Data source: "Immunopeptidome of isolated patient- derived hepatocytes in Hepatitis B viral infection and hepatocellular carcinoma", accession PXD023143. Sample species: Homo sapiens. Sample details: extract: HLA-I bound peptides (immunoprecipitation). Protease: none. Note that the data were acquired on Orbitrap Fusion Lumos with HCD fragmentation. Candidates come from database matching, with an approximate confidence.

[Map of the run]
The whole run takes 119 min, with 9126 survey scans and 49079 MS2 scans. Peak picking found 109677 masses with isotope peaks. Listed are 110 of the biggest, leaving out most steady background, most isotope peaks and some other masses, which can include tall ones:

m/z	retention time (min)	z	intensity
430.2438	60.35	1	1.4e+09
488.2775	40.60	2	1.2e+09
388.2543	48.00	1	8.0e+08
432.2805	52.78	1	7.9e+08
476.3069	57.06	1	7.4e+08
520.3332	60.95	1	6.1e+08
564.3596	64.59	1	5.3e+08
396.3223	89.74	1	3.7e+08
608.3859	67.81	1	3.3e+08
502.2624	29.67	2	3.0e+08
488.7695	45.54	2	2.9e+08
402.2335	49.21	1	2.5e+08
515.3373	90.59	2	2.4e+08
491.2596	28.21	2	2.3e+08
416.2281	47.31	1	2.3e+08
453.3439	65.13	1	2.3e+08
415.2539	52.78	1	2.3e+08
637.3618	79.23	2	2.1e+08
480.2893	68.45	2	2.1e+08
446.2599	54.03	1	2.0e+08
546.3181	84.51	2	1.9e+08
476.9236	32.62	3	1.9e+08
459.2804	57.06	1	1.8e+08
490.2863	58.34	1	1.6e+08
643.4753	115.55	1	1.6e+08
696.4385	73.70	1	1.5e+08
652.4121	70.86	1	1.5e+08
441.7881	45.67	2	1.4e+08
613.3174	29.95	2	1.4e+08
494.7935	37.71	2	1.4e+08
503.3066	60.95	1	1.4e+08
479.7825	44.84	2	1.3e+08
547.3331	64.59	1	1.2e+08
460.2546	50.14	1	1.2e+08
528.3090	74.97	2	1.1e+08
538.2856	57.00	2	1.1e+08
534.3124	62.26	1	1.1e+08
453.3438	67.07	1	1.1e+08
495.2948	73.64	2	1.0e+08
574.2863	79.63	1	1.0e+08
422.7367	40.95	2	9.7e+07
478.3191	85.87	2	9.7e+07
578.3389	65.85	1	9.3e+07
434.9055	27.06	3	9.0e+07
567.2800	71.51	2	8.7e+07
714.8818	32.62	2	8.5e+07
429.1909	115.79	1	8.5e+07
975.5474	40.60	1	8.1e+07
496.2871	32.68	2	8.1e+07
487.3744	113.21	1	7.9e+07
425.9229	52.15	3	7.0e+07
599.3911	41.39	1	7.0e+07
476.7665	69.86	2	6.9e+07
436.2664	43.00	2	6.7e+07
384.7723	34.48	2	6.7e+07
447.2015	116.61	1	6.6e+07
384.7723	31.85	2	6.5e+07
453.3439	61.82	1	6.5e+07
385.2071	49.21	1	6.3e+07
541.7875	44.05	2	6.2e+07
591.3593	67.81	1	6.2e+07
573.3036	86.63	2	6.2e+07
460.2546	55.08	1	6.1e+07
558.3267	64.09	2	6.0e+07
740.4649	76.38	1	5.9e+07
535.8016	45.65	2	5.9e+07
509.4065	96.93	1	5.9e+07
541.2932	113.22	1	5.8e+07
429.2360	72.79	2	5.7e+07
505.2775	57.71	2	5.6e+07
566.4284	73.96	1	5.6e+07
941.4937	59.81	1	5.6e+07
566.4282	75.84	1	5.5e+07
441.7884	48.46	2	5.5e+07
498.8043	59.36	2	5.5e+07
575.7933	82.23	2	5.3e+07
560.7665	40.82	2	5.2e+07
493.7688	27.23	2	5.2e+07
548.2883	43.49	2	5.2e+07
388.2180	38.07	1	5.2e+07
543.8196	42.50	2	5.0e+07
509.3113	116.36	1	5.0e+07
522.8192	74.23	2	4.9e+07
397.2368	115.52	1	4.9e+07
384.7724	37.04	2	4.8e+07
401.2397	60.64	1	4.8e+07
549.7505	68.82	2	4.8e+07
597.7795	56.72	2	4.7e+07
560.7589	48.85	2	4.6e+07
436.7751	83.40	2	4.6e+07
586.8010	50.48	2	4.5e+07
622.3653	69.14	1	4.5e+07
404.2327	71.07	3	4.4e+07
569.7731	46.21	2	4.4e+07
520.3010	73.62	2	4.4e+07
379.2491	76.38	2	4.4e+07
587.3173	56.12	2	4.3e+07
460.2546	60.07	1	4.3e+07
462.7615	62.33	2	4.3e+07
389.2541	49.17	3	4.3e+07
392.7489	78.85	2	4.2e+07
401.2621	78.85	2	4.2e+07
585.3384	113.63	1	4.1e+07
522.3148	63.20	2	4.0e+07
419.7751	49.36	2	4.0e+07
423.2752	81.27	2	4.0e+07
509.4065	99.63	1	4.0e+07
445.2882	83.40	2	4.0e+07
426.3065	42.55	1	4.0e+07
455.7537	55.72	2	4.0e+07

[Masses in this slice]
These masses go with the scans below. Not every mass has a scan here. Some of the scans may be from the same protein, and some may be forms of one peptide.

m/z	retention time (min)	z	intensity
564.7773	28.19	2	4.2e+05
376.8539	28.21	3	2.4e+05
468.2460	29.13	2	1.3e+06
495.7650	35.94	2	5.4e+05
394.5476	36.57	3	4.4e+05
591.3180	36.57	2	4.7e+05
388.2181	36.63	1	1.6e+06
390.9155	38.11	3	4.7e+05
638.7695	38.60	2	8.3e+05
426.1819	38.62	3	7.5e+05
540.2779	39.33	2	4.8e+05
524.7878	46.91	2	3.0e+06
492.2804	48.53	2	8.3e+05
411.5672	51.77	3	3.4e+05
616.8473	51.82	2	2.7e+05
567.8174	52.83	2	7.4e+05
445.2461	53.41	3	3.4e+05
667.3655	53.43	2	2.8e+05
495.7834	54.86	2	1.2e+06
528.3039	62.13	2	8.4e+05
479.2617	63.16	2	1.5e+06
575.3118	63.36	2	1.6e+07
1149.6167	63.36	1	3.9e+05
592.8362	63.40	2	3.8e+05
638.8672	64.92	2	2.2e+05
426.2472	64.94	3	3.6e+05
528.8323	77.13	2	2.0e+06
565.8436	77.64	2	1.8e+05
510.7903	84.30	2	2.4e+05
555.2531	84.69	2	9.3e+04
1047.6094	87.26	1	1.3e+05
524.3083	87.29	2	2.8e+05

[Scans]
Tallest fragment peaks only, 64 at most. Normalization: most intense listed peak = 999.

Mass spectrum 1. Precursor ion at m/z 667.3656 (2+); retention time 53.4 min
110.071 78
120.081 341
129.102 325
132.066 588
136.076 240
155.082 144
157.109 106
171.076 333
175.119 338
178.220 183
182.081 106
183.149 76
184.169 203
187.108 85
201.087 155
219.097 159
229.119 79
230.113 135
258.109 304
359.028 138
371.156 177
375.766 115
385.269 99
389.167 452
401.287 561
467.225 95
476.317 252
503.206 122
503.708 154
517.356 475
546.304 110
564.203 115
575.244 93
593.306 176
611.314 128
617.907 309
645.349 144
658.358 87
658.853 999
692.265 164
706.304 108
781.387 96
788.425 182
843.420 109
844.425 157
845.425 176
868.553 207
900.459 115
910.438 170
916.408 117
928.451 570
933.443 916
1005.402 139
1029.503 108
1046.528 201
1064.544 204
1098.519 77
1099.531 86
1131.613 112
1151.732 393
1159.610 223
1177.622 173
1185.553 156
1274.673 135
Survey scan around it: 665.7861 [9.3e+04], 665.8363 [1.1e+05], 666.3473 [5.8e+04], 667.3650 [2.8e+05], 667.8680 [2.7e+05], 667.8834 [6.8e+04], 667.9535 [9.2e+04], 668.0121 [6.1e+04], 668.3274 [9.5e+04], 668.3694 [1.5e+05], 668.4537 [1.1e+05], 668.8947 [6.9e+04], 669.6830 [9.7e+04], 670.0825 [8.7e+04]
Fragment ions:
mz,ion
175.119,y1 +R
401.287,y3 +IL
788.425,y7
1064.544,y9 +FE
1177.622,y10 +I
546.304,b4
933.443,b8
467.225,b8++
1046.528,b9 +I
1159.610,b10 +L
157.109,y1-H2O
916.408,b8-NH3
1029.503,b9-NH3
1131.613,a10
658.358,precursor-H2O++
658.853,precursor-NH3++
120.081,immonium F
Interpretation: RIFEGTNDILR - very strong, 99%

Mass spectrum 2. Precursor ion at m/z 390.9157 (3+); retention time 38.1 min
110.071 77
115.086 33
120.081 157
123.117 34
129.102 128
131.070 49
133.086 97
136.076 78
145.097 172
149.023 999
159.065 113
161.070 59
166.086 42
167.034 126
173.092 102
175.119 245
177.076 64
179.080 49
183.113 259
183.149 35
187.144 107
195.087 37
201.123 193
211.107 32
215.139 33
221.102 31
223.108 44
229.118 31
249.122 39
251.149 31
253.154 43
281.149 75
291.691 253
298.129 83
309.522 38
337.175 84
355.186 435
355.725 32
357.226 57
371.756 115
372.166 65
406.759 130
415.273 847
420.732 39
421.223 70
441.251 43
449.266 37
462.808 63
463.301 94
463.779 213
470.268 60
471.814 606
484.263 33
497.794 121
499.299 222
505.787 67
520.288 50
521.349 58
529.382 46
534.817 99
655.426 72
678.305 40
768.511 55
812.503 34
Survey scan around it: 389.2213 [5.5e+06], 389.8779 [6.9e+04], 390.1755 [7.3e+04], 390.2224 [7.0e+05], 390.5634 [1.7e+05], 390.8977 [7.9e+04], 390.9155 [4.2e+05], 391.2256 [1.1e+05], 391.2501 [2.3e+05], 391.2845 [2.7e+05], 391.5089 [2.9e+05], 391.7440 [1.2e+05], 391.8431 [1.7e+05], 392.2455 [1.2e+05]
Fragment ions:
mz,ion
175.119,y1 +R
529.382,y4 +LLK
371.756,y6++ +GR
415.273,y7++ +S
471.814,y8++ +I
521.349,y9++ +V
229.118,b2 +EV
812.503,y7-NH3
406.759,y7-NH3++
462.808,y8-H2O++
463.301,y8-NH3++
211.107,b2-H2O
201.123,a2
Interpretation: EVISGRLLKR - very strong, 98%

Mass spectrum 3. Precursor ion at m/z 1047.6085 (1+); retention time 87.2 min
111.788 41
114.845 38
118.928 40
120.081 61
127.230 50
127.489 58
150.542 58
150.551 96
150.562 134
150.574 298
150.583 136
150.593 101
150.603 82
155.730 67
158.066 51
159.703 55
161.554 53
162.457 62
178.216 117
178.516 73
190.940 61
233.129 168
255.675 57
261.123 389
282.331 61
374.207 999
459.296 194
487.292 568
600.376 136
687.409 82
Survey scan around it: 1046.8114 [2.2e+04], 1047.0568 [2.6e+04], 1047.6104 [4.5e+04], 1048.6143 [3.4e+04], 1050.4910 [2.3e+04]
Fragment ions:
mz,ion
261.123,b2 +PY
374.207,b3 +L
487.292,b4 +L
600.376,b5 +I
687.409,b6 +S
233.129,a2
459.296,a4
Interpretation: PYLLISTQI - strong, 95%

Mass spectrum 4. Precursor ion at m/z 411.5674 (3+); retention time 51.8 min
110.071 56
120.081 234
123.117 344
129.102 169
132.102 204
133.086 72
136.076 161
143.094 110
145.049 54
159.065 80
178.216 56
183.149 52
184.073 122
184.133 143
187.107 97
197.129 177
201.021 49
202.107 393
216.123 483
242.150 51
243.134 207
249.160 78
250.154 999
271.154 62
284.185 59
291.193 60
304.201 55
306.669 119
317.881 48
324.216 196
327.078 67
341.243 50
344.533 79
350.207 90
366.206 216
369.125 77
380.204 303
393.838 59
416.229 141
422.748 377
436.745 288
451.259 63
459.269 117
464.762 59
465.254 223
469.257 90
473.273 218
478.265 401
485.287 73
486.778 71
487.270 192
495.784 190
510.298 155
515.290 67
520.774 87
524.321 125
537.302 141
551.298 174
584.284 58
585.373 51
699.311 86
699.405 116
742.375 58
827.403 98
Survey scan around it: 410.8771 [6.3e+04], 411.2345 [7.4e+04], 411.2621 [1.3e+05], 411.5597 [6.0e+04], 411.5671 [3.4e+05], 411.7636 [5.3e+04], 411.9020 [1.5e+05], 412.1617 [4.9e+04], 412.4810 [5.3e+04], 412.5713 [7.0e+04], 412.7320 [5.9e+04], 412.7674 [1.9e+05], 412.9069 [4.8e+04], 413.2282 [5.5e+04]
Fragment ions:
mz,ion
132.102,y1 +L
271.154,b2 +RN
306.669,b5++ +GRQ
380.204,b6++ +F
436.745,b7++ +L
487.270,b8++ +T
551.298,b9++ +Q
242.150,y2-H2O
243.134,y2-NH3
742.375,b6-NH3
478.265,b8-H2O++
120.081,immonium F
Interpretation: RNGRQFLTQL - strong, 95%

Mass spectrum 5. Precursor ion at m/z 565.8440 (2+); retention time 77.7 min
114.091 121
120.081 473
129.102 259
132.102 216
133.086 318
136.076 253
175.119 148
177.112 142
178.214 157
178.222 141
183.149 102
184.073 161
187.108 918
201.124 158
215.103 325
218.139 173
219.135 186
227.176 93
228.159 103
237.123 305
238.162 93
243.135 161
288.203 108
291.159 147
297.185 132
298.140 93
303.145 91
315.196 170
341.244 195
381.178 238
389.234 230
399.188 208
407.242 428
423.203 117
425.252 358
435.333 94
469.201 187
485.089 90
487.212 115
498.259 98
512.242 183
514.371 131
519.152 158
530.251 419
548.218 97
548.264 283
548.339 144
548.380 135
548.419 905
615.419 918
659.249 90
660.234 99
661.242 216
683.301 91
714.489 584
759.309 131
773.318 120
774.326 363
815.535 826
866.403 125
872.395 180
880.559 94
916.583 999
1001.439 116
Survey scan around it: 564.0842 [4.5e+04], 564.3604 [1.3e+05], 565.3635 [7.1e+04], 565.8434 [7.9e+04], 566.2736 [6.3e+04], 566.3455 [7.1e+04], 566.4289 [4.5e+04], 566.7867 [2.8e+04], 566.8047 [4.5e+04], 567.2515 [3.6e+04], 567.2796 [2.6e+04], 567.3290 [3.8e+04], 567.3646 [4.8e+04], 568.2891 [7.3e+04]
Fragment ions:
mz,ion
175.119,y1 +R
288.203,y2 +L
514.371,y4 +LL
615.419,y5 +T
714.489,y6 +V
815.535,y7 +T
916.583,y8 +T
215.103,b2 +DV
298.140,b3-H2O
399.188,b4-H2O
498.259,b5-H2O
187.108,a2
Interpretation: DVTTVTLLLR - very strong, 99%

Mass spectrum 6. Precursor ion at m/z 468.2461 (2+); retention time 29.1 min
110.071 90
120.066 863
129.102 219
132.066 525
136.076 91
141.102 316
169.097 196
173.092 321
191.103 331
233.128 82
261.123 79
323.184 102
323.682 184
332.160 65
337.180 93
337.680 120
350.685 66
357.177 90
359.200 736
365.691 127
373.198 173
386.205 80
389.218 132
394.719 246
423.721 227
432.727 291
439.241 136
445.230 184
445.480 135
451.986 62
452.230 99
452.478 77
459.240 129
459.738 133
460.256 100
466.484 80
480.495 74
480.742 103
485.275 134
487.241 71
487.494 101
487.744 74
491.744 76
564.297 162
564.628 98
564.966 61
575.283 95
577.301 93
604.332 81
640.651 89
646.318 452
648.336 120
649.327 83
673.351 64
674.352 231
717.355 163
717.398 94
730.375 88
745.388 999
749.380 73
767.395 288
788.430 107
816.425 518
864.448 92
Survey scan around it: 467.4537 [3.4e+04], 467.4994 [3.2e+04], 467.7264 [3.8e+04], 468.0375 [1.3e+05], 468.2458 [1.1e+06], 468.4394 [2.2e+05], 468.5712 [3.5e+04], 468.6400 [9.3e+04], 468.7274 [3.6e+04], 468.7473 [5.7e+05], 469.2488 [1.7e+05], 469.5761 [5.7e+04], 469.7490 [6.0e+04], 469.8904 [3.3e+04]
Fragment ions:
mz,ion
120.066,y1 +T
191.103,y2 +A
604.332,y6
767.395,y7 +Y
864.448,y8 +P
432.727,y8++
169.097,b2 +AP
332.160,b3 +Y
460.256,b4 +K
646.318,b6 +GE
745.388,b7 +V
373.198,b7++
816.425,b8 +A
173.092,y2-H2O
749.380,y7-H2O
423.721,y8-H2O++
141.102,a2
717.398,a7
788.430,a8
459.240,precursor-H2O++
233.128,int(PY-CO)
261.123,int(PY)
357.177,int(GEVA)
389.218,int(PYK)
575.283,int(PYKGE)
674.352,int(PYKGEV)
136.076,immonium Y
459.738,precursor-H2O++ isotope
Interpretation: APYKGEVAT - very strong, 99%

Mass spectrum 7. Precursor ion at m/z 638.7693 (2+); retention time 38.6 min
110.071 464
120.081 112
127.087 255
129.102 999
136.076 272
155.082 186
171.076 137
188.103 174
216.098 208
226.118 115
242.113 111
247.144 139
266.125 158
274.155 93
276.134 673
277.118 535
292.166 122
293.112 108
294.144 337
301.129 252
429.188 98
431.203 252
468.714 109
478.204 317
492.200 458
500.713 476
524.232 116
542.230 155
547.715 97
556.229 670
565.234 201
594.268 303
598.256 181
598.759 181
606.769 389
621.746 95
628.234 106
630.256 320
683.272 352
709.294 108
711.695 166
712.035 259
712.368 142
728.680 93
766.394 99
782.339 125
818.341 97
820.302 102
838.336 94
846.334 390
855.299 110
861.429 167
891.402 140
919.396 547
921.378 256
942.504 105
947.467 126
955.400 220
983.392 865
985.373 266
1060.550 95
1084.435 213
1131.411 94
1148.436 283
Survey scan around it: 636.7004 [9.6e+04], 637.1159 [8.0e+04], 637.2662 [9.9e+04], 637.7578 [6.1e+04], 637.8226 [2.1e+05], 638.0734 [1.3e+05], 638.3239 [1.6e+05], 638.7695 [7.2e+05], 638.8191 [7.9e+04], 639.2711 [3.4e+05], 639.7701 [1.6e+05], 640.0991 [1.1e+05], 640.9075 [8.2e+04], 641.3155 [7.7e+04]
Fragment ions:
mz,ion
294.144,y2 +QF
431.203,y3 +H
594.268,y4 +Y
709.294,y5 +D
838.336,y6 +E
985.373,y7 +M[+15.9949]
1148.436,y8 +Y
292.166,b2 +KY
683.272,b5 +M[+15.9949]ED
846.334,b6 +Y
983.392,b7 +H
492.200,b7++
556.229,b8++ +Q
276.134,y2-H2O
277.118,y2-NH3
921.378,y7-CH4SO
1084.435,y8-CH4SO
1131.411,y8-NH3
274.155,b2-H2O
782.339,b6-CH4SO
919.396,b7-CH4SO
547.715,b8-NH3++
818.341,a6
955.400,a7
606.769,precursor-CH4SO++
630.256,precursor-NH3++
266.125,int(HQ)
301.129,int(YH)
429.188,int(YHQ)
110.071,immonium H
120.081,immonium F
136.076,immonium Y
Interpretation: KYM[+15.9949]EDYHQF - very strong, 99%

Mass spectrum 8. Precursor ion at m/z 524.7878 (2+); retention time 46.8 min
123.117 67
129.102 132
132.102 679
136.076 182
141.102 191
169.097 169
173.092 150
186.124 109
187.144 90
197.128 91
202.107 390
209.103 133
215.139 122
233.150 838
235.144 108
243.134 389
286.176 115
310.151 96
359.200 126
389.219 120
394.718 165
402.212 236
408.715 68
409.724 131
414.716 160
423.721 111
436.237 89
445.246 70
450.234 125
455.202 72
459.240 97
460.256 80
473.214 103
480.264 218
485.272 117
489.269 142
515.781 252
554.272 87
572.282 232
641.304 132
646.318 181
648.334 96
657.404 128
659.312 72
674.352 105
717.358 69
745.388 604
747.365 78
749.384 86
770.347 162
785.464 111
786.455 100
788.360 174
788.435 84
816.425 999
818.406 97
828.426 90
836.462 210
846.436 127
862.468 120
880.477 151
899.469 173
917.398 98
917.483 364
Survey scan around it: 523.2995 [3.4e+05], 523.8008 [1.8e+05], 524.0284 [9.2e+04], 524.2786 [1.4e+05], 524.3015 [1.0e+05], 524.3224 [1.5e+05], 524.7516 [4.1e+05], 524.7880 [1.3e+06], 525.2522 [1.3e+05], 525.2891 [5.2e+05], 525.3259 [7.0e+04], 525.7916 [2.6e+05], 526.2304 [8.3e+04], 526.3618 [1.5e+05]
Against scan 6, the neutral mass is about 113.08 Da heavier. Recurring here: that scan's b2, b4, b6, b7 and b8. Moved by the same mass, divided by the ion's charge: scan 6's y1 to 233.150 (y2 here), y7 to 880.477 (y8 here), y8++ to 489.269 (y9++ here).
Fragment ions:
mz,ion
132.102,y1 +L
233.150,y2 +T
880.477,y8
489.269,y9++ +P
169.097,b2 +AP
460.256,b4 +YK
646.318,b6 +GE
745.388,b7 +V
816.425,b8 +A
408.715,b8++
459.240,b9++ +T
215.139,y2-H2O
286.176,y3-H2O
862.468,y8-H2O
480.264,y9-H2O++
899.469,b9-H2O
450.234,b9-H2O++
141.102,a2
788.435,a8
515.781,precursor-H2O++
173.092,int(AT)
186.124,int(KG)
389.219,int(PYK)
674.352,int(PYKGEV)
136.076,immonium Y
Interpretation: APYKGEVATL - very strong, 99%

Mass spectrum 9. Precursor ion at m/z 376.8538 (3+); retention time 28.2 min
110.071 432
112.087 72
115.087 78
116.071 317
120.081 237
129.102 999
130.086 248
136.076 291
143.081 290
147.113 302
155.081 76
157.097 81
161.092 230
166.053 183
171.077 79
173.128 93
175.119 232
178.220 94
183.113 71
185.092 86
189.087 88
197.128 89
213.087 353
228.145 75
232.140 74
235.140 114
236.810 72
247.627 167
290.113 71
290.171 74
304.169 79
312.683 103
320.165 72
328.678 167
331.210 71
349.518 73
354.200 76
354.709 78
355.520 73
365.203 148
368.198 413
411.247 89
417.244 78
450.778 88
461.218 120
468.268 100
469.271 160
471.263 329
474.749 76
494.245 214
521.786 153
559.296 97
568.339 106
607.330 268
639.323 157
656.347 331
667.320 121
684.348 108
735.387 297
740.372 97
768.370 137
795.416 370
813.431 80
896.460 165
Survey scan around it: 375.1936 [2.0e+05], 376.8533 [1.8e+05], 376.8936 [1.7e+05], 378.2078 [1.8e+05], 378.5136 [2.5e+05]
Fragment ions:
mz,ion
166.053,y1 +M[+15.9949]
228.145,b2 +AR
365.203,b3 +H
494.245,b4 +E
247.627,b4++
607.330,b5 +L
304.169,b5++
735.387,b6 +Q
368.198,b6++
355.520,precursor-CH4SO+++
110.071,immonium H
112.087,immonium R-NH3
Interpretation: ARHELQVEM[+15.9949] - very strong, 99%

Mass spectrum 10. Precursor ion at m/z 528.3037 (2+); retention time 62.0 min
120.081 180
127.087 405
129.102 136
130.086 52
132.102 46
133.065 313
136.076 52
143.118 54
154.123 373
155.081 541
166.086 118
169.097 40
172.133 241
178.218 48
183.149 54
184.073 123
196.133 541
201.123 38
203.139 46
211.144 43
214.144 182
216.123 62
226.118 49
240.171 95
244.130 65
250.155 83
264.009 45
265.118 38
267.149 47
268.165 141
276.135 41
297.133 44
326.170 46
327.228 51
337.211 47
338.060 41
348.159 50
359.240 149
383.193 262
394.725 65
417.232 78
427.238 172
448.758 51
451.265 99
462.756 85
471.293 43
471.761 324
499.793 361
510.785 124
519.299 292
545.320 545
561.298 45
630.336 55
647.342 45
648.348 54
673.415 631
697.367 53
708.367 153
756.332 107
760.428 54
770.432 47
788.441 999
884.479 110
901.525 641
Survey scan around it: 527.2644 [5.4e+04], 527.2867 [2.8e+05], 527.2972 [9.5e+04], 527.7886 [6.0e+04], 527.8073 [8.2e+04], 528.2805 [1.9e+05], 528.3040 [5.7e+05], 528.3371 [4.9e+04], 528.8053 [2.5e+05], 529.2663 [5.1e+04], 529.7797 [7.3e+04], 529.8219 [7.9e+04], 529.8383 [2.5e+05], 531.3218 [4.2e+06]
Fragment ions:
mz,ion
132.102,y1 +L
203.139,y2 +A
359.240,y3 +R
545.320,y4 +W
673.415,y5 +K
337.211,y5++
788.441,y6 +D
394.725,y6++
901.525,y7 +L
451.265,y7++
499.793,y8++ +P
155.081,b2 +GP
268.165,b3 +L
383.193,b4 +D
697.367,b6 +KW
427.238,b7++ +R
462.756,b8++ +A
770.432,y6-H2O
250.155,b3-H2O
127.087,a2
240.171,a3
519.299,precursor-H2O++
183.149,int(PL-CO)
211.144,int(PL)
244.130,int(DK)
326.170,int(PLD)
Interpretation: GPLDKWRAL - very strong, 99%

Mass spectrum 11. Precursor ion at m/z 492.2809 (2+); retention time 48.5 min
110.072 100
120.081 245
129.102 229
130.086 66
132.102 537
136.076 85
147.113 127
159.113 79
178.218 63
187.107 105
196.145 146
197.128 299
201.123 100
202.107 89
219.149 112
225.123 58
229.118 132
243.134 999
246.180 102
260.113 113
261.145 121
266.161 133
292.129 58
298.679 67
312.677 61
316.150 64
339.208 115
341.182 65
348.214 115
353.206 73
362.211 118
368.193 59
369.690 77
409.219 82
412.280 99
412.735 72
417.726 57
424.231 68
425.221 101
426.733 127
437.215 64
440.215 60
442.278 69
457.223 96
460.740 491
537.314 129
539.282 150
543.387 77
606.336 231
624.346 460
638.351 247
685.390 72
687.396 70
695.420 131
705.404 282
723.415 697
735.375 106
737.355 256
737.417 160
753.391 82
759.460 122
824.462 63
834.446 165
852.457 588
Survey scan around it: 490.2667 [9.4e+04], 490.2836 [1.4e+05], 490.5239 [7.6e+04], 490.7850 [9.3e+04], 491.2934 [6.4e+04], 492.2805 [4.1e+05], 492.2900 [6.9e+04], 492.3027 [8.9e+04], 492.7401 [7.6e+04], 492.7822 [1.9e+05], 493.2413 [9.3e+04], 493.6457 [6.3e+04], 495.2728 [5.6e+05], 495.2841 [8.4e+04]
Fragment ions:
mz,ion
132.102,y1 +L
261.145,y2 +E
266.161,b2 +KH
424.231,b4 +SA
537.314,b5 +L
624.346,b6 +S
312.677,b6++
723.415,b7 +V
362.211,b7++
852.457,b8 +E
426.733,b8++
243.134,y2-H2O
606.336,b6-H2O
705.404,b7-H2O
353.206,b7-H2O++
834.446,b8-H2O
417.726,b8-H2O++
695.420,a7
824.462,a8
159.113,int(SV-CO)
187.107,int(SV)
201.123,int(LS)
229.118,int(VE)
316.150,int(SVE)
409.219,int(HSAL)
110.072,immonium H
Interpretation: KHSALSVEL - very strong, 99%

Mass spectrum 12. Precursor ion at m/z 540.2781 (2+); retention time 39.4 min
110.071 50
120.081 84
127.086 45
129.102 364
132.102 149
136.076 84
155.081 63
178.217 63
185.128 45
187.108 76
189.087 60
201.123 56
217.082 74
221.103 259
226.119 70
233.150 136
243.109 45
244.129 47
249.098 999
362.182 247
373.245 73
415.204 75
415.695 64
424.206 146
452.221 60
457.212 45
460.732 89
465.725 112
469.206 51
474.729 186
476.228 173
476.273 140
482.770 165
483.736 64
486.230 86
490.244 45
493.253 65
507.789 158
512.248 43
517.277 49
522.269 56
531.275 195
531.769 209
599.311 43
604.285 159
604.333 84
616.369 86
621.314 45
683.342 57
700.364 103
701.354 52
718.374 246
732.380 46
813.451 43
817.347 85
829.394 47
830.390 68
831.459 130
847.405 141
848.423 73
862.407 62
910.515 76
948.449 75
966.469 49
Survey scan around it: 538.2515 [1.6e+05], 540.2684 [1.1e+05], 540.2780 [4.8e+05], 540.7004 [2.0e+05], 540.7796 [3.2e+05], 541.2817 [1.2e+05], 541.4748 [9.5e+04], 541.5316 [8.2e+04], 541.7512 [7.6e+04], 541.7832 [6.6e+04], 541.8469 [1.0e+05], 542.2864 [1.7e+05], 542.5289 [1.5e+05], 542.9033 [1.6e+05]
Fragment ions:
mz,ion
132.102,y1 +L
233.150,y2 +T
476.273,y4 +KD
604.333,y5 +Q
718.374,y6 +N
831.459,y7 +L
249.098,b2 +[-17.0265]-QH
362.182,b3 +L
476.228,b4 +N
604.285,b5 +Q
732.380,b6 +K
847.405,b7 +D
424.206,b7++
948.449,b8 +T
474.729,b8++
700.364,y6-H2O
701.354,y6-NH3
813.451,y7-H2O
829.394,b7-H2O
415.204,b7-H2O++
415.695,b7-NH3++
465.725,b8-H2O++
221.103,a2
531.275,precursor-H2O++
531.769,precursor-NH3++
189.087,int(DT-CO)
217.082,int(DT)
243.109,int(NQ)
244.129,int(KD)
486.230,int(NQKD)
493.253,int(HLNQ)
110.071,immonium H
Interpretation: [-17.0265]-QHLNQKDTL - very strong, 99%

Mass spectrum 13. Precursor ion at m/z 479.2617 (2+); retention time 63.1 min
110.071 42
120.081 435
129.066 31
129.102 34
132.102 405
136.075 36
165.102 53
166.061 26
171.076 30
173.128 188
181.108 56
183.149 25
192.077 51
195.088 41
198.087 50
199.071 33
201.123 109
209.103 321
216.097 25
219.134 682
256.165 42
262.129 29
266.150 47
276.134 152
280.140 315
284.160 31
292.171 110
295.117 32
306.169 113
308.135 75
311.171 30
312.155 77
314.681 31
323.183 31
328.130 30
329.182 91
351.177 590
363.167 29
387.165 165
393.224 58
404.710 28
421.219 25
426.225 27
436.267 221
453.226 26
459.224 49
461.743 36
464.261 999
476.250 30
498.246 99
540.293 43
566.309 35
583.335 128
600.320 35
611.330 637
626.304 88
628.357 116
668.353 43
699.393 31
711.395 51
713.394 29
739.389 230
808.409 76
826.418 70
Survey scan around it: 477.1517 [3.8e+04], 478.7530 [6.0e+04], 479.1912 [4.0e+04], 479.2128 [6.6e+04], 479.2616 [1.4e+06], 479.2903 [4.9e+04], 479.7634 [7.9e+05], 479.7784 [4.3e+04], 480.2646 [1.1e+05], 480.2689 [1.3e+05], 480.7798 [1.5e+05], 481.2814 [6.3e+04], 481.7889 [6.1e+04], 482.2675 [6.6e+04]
Fragment ions:
mz,ion
132.102,y1 +L
219.134,y2 +S
209.103,b2 +AH
280.140,b3 +A
351.177,b4 +A
464.261,b5 +I
611.330,b6 +F
306.169,b6++
739.389,b7 +Q
826.418,b8 +S
201.123,y2-H2O
329.182,y3-H2O
476.250,y4-H2O
262.129,b3-H2O
808.409,b8-H2O
404.710,b8-H2O++
181.108,a2
323.183,a4
436.267,a5
583.335,a6
711.395,a7
198.087,int(QS-H2O)
216.097,int(QS)
256.165,int(AAI)
276.134,int(FQ)
363.167,int(FQS)
393.224,int(HAAI)
110.071,immonium H
120.081,immonium F
Interpretation: AHAAIFQSL - very strong, 99%

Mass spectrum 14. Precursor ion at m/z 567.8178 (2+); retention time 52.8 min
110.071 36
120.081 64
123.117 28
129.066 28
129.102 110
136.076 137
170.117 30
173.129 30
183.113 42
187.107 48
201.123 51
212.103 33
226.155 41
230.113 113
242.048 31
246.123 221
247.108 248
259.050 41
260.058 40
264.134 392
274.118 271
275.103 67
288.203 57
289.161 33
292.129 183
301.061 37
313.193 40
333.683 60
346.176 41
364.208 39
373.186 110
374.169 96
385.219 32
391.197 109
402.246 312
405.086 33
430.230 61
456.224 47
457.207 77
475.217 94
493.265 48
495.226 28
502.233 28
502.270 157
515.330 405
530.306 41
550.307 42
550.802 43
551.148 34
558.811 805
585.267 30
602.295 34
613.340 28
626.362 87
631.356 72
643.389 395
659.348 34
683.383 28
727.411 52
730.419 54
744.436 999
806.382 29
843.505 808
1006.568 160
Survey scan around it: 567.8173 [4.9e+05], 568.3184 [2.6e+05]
Fragment ions:
mz,ion
288.203,y2 +RL
402.246,y3 +N
515.330,y4 +I
643.389,y5 +Q
744.436,y6 +T
843.505,y7 +V
1006.568,y8 +Y
292.129,b2 +QY
391.197,b3 +V
502.270,b8++
385.219,y3-NH3
626.362,y5-NH3
727.411,y6-NH3
364.208,y6-NH3++
274.118,b2-H2O
275.103,b2-NH3
373.186,b3-H2O
374.169,b3-NH3
475.217,b4-NH3
602.295,b5-H2O
493.265,b8-H2O++
264.134,a2
558.811,precursor-H2O++
173.129,int(VT-CO)
183.113,int(VT-H2O)
201.123,int(VT)
212.103,int(TQ-H2O)
230.113,int(TQ)
136.076,immonium Y
Interpretation: QYVTQINRL - very strong, 99%

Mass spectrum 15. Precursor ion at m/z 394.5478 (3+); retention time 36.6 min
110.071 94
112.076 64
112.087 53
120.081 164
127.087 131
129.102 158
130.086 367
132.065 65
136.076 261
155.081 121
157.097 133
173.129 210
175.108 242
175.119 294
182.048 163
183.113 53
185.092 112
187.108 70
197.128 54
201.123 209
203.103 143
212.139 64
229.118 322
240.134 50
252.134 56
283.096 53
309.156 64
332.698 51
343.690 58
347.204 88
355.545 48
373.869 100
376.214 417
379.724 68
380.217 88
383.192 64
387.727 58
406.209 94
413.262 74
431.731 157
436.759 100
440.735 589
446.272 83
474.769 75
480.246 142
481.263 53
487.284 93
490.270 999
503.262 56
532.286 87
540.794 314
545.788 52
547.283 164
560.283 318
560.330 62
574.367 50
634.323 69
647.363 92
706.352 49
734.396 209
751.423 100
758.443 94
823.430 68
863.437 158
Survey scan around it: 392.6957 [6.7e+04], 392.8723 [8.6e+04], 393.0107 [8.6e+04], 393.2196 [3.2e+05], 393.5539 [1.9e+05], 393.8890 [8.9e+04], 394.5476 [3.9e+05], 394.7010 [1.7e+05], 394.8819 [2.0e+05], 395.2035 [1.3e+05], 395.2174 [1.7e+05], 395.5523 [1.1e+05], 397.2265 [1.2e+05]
Fragment ions:
mz,ion
175.119,y1 +R
332.698,y5++
751.423,y6 +S
376.214,y6++
440.735,y7++ +E
490.270,y8++ +V
540.794,y9++ +T
203.103,b2 +TT
413.262,y3-NH3
560.330,y4-NH3
647.363,y5-NH3
734.396,y6-NH3
863.437,y7-NH3
431.731,y7-H2O++
481.263,y8-H2O++
185.092,b2-H2O
175.108,a2
173.129,int(TV-CO)
183.113,int(TV-H2O)
201.123,int(TV)
229.118,int(VE)
112.087,immonium R-NH3
120.081,immonium F
Interpretation: TTVESSFVRR - very strong, 99%

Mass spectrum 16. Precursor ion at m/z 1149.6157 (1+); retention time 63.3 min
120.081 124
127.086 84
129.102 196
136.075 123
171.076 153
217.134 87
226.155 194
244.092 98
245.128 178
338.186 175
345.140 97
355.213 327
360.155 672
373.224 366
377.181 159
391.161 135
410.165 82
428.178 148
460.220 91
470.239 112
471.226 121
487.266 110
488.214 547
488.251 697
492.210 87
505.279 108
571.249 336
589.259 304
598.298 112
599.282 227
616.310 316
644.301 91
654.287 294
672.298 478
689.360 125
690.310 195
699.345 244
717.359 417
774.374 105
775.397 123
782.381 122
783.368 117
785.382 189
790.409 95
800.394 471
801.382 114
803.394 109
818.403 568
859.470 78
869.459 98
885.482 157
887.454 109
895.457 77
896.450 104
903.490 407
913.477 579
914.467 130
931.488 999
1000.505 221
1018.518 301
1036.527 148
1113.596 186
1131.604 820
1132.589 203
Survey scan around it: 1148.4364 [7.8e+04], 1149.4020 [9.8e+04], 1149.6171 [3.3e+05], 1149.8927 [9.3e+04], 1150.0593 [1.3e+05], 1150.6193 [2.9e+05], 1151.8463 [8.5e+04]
Fragment ions:
mz,ion
226.155,b2 +KP
373.224,b3 +F
488.251,b4 +D
616.310,b5 +Q
717.359,b6 +T
818.403,b7 +T
931.488,b8 +I
1018.518,b9 +S
598.298,b5-H2O
599.282,b5-NH3
699.345,b6-H2O
800.394,b7-H2O
801.382,b7-NH3
913.477,b8-H2O
914.467,b8-NH3
1000.505,b9-H2O
689.360,a6
790.409,a7
903.490,a8
1131.604,precursor-H2O
1132.589,precursor-NH3
217.134,int(PF-CO)
244.092,int(DQ)
245.128,int(PF)
345.140,int(DQT)
360.155,int(PFD)
391.161,int(FDQ)
488.214,int(PFDQ)
492.210,int(FDQT)
589.259,int(PFDQT)
690.310,int(PFDQTT)
120.081,immonium F
Interpretation: KPFDQTTISL - very strong, 99%

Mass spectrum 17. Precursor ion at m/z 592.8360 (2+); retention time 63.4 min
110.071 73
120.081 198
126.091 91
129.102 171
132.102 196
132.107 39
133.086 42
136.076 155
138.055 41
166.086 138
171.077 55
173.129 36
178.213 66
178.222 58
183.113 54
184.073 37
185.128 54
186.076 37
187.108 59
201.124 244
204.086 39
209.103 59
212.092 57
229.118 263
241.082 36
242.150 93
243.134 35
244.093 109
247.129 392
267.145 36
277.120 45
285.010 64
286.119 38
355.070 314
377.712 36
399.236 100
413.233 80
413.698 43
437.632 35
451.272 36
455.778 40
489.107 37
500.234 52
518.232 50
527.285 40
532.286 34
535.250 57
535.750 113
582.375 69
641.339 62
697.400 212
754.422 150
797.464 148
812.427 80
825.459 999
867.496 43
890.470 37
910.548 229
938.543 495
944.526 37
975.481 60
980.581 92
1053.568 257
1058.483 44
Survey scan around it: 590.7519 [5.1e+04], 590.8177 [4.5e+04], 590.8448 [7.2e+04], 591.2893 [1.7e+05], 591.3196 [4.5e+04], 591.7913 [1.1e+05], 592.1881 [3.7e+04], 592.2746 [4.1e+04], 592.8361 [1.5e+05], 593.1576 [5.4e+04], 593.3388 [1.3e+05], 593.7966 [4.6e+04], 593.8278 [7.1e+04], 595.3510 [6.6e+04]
Fragment ions:
mz,ion
132.102,y1 +L
247.129,y2 +D
242.150,b2 +LQ
582.375,b5 +RLA
697.400,b6 +D
754.422,b7 +G
377.712,b7++
825.459,b8 +A
413.233,b8++
938.543,b9 +I
1053.568,b10 +D
527.285,b10++
229.118,y2-H2O
797.464,a8
910.548,a9
185.128,int(LA)
244.093,int(ADG)
Interpretation: LQRLADGAIDL - very strong, 99%

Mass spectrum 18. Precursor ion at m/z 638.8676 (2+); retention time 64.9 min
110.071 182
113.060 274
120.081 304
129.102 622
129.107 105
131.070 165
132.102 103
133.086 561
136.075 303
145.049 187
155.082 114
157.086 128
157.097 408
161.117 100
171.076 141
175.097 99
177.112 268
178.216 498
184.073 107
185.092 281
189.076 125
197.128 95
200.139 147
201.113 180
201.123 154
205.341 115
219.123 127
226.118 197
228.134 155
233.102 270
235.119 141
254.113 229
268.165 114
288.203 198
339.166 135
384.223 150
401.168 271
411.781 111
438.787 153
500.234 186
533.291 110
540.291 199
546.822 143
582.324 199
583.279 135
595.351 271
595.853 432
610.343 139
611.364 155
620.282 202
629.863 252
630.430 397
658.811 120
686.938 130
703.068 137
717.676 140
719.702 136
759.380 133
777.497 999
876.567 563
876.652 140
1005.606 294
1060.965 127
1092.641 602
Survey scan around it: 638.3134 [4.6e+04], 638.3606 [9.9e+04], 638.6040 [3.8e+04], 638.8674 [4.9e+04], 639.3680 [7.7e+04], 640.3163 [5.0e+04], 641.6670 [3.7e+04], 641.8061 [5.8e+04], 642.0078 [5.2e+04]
Fragment ions:
mz,ion
132.102,y1 +L
288.203,y2 +R
630.430,y5 +TKI
777.497,y6 +F
876.567,y7 +V
438.787,y7++
1005.606,y8 +E
1092.641,y9 +S
546.822,y9++
595.351,y10++ +P
185.092,b2 +SP
401.168,b4 +SE
500.234,b5 +V
254.113,b3-H2O
157.097,a2
629.863,precursor-H2O++
120.081,immonium F
Interpretation: SPSEVFTKIRL - very strong, 99%

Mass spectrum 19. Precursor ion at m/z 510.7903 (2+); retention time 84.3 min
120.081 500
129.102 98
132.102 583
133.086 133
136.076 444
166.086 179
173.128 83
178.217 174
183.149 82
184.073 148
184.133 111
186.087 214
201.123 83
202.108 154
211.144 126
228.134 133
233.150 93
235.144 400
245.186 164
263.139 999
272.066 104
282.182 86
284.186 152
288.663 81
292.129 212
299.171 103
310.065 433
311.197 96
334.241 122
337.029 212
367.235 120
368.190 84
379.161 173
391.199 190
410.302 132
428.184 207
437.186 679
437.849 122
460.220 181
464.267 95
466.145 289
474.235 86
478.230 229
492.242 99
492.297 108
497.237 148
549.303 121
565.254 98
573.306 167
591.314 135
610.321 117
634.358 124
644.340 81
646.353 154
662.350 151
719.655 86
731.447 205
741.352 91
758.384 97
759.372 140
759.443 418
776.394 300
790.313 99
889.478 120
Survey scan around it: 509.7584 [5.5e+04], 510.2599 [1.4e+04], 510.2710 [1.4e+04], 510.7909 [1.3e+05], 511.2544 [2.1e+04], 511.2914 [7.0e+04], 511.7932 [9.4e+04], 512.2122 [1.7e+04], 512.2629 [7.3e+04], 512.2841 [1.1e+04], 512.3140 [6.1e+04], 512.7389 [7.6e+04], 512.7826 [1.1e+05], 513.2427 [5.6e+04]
Fragment ions:
mz,ion
132.102,y1 +I
245.186,y2 +L
263.139,b2 +VY
391.199,b3 +Q
478.230,b4 +S
591.314,b5 +L
662.350,b6 +A
776.394,b7 +N
889.478,b8 +L
460.220,b4-H2O
573.306,b5-H2O
644.340,b6-H2O
758.384,b7-H2O
759.372,b7-NH3
235.144,a2
634.358,a6
299.171,int(LAN)
379.161,int(YQS)
492.242,int(YQSL)
136.076,immonium Y
Interpretation: VYQSLANLI - very strong, 99%

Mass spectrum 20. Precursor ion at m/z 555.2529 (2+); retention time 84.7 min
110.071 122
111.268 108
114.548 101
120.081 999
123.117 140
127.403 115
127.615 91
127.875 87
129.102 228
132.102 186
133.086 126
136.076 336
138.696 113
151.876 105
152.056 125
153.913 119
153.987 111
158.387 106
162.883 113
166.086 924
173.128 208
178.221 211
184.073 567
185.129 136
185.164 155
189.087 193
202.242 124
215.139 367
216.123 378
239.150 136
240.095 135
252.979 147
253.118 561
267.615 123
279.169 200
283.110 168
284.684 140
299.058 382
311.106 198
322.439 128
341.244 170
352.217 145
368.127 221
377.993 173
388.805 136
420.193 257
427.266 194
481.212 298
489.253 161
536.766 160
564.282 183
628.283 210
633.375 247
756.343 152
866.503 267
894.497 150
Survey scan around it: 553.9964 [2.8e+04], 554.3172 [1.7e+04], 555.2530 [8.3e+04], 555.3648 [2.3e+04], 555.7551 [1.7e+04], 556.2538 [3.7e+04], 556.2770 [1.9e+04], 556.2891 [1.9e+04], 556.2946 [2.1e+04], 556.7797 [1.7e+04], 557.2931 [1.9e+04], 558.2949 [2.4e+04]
Fragment ions:
mz,ion
166.086,y1 +F
253.118,y2 +S
311.106,b2 +M[+15.9949]Y
368.127,b3 +G
481.212,b4 +L
628.283,b5 +F
756.343,b6 +Q
564.282,b5-CH4SO
283.110,a2
120.081,immonium F
136.076,immonium Y
Interpretation: M[+15.9949]YGLFQTSF - very strong, 99%

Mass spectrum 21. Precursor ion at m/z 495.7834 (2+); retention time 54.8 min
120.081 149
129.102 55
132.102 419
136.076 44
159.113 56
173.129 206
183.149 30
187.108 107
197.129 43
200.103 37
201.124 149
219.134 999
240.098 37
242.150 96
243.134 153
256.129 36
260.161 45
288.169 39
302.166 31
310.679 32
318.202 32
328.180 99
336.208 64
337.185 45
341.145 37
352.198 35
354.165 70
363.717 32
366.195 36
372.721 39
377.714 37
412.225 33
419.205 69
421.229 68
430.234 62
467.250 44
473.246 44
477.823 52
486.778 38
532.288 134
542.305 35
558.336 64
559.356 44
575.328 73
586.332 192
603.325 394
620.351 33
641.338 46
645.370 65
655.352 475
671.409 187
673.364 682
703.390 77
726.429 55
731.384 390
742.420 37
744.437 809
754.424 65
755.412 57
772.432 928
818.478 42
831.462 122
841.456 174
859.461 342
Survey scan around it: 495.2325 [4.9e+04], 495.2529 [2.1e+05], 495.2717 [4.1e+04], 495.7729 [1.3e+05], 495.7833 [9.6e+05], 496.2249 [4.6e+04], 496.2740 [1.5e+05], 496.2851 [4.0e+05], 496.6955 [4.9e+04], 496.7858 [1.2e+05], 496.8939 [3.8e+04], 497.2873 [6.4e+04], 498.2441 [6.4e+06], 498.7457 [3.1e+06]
Fragment ions:
mz,ion
132.102,y1 +L
219.134,y2 +S
318.202,y3 +V
473.246,b4
586.332,b5 +L
673.364,b6 +S
337.185,b6++
772.432,b7 +V
859.461,b8 +S
430.234,b8++
201.124,y2-H2O
655.352,b6-H2O
328.180,b6-H2O++
754.424,b7-H2O
377.714,b7-H2O++
841.456,b8-H2O
421.229,b8-H2O++
558.336,a5
645.370,a6
744.437,a7
831.462,a8
486.778,precursor-H2O++
159.113,int(SV-CO)
187.108,int(SV)
Interpretation: QRSTLSVSL - very strong, 99%

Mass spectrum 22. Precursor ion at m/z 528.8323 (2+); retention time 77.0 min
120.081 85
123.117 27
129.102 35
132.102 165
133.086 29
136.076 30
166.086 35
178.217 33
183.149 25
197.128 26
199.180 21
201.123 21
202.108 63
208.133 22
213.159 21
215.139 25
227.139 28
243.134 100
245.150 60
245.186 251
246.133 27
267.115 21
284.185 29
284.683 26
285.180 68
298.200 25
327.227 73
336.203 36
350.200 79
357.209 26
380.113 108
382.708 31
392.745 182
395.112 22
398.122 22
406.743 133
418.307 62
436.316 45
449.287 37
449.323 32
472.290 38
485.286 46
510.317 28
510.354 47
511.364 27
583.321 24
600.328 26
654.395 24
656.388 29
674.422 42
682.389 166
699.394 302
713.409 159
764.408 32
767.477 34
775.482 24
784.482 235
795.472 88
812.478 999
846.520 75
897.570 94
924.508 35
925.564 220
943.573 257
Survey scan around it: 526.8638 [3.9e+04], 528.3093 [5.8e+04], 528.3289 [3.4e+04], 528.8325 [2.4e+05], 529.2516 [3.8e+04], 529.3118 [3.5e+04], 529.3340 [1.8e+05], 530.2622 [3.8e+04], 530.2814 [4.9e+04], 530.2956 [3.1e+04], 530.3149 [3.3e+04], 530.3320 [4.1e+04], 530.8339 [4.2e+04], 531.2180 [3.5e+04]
Fragment ions:
mz,ion
132.102,y1 +L
245.186,y2 +L
775.482,y7
846.520,y8 +A
943.573,y9 +P
472.290,y9++
656.388,b6
713.409,b7 +G
357.209,b7++
812.478,b8 +V
406.743,b8++
925.564,b9 +L
183.149,a2
784.482,a8
897.570,a9
213.159,int(VL)
600.328,int(PARFAG)
120.081,immonium F
Interpretation: IPARFAGVLL - very strong, 99%

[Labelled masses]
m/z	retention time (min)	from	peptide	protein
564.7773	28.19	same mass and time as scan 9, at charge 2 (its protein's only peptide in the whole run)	ARHELQVEM[+15.9949]	DIAPH1 (rests on one peptide)
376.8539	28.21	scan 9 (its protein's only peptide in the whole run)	ARHELQVEM[+15.9949]	DIAPH1 (rests on one peptide)
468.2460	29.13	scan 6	APYKGEVAT	DPYS
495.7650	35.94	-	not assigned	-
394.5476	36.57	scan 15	TTVESSFVRR	SMTN
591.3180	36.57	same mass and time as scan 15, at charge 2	TTVESSFVRR	SMTN
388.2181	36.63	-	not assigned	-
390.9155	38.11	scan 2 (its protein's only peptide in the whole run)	EVISGRLLKR	IDNK (rests on one peptide)
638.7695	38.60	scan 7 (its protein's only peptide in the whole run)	KYM[+15.9949]EDYHQF	PPL (rests on one peptide)
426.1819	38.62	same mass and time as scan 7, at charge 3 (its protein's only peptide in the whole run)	KYM[+15.9949]EDYHQF	PPL (rests on one peptide)
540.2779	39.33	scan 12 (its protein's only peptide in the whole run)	[-17.0265]-QHLNQKDTL	HLA-DMB (rests on one peptide)
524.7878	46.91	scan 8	APYKGEVATL	DPYS
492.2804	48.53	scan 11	KHSALSVEL	VWF
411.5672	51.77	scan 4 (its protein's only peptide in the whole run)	RNGRQFLTQL	SF3A1 (rests on one peptide)
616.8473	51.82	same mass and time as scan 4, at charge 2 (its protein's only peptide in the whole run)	RNGRQFLTQL	SF3A1 (rests on one peptide)
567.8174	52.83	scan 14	QYVTQINRL	PREX1
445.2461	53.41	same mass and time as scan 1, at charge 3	RIFEGTNDILR	ACADVL
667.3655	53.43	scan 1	RIFEGTNDILR	ACADVL
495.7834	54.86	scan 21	QRSTLSVSL	PREX1
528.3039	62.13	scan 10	GPLDKWRAL	RPL10
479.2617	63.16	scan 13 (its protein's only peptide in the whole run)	AHAAIFQSL	KNDC1 (rests on one peptide)
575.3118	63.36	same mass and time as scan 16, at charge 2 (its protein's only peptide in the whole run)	KPFDQTTISL	CNN3 (rests on one peptide)
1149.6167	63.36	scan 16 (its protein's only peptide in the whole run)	KPFDQTTISL	CNN3 (rests on one peptide)
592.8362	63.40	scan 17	LQRLADGAIDL	ACADVL
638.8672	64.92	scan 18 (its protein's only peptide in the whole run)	SPSEVFTKIRL	ZW10 (rests on one peptide)
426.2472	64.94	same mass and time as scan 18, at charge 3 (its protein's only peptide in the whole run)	SPSEVFTKIRL	ZW10 (rests on one peptide)
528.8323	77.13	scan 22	IPARFAGVLL	VWF
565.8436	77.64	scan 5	DVTTVTLLLR	SMTN
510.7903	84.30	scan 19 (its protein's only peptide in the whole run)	VYQSLANLI	RAPGEF1 (rests on one peptide)
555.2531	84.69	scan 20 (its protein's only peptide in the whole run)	M[+15.9949]YGLFQTSF	TM9SF3 (rests on one peptide)
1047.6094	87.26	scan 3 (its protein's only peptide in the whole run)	PYLLISTQI	GCHFR (rests on one peptide)
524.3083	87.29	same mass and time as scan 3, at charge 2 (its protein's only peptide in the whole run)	PYLLISTQI	GCHFR (rests on one peptide)

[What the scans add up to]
- Scans 1 and 17: 2 peptides of Very long-chain specific acyl-CoA dehydrogenase, mitochondrial (ACADVL, P49748). These scans cover residues 459-469 and 565-575 of its 655 residues.
- Scans 5 and 15: 2 peptides of Smoothelin (SMTN, P53814). These scans cover residues 183-192 and 685-694 of its 917 residues.
- Scans 6 and 8: 2 peptides of Dihydropyrimidinase (DPYS, Q14117). These scans cover residues 491-500 of its 519 residues.
- Scans 11 and 22: 2 peptides of von Willebrand factor (VWF, P04275). These scans cover residues 2-11 and 2008-2016 of its 2813 residues.
- Scans 14 and 21: 2 peptides of Phosphatidylinositol 3,4,5-trisphosphate-dependent Rac exchanger 1 protein (PREX1, Q8TCU6). These scans cover residues 1095-1103 and 1588-1596 of its 1659 residues.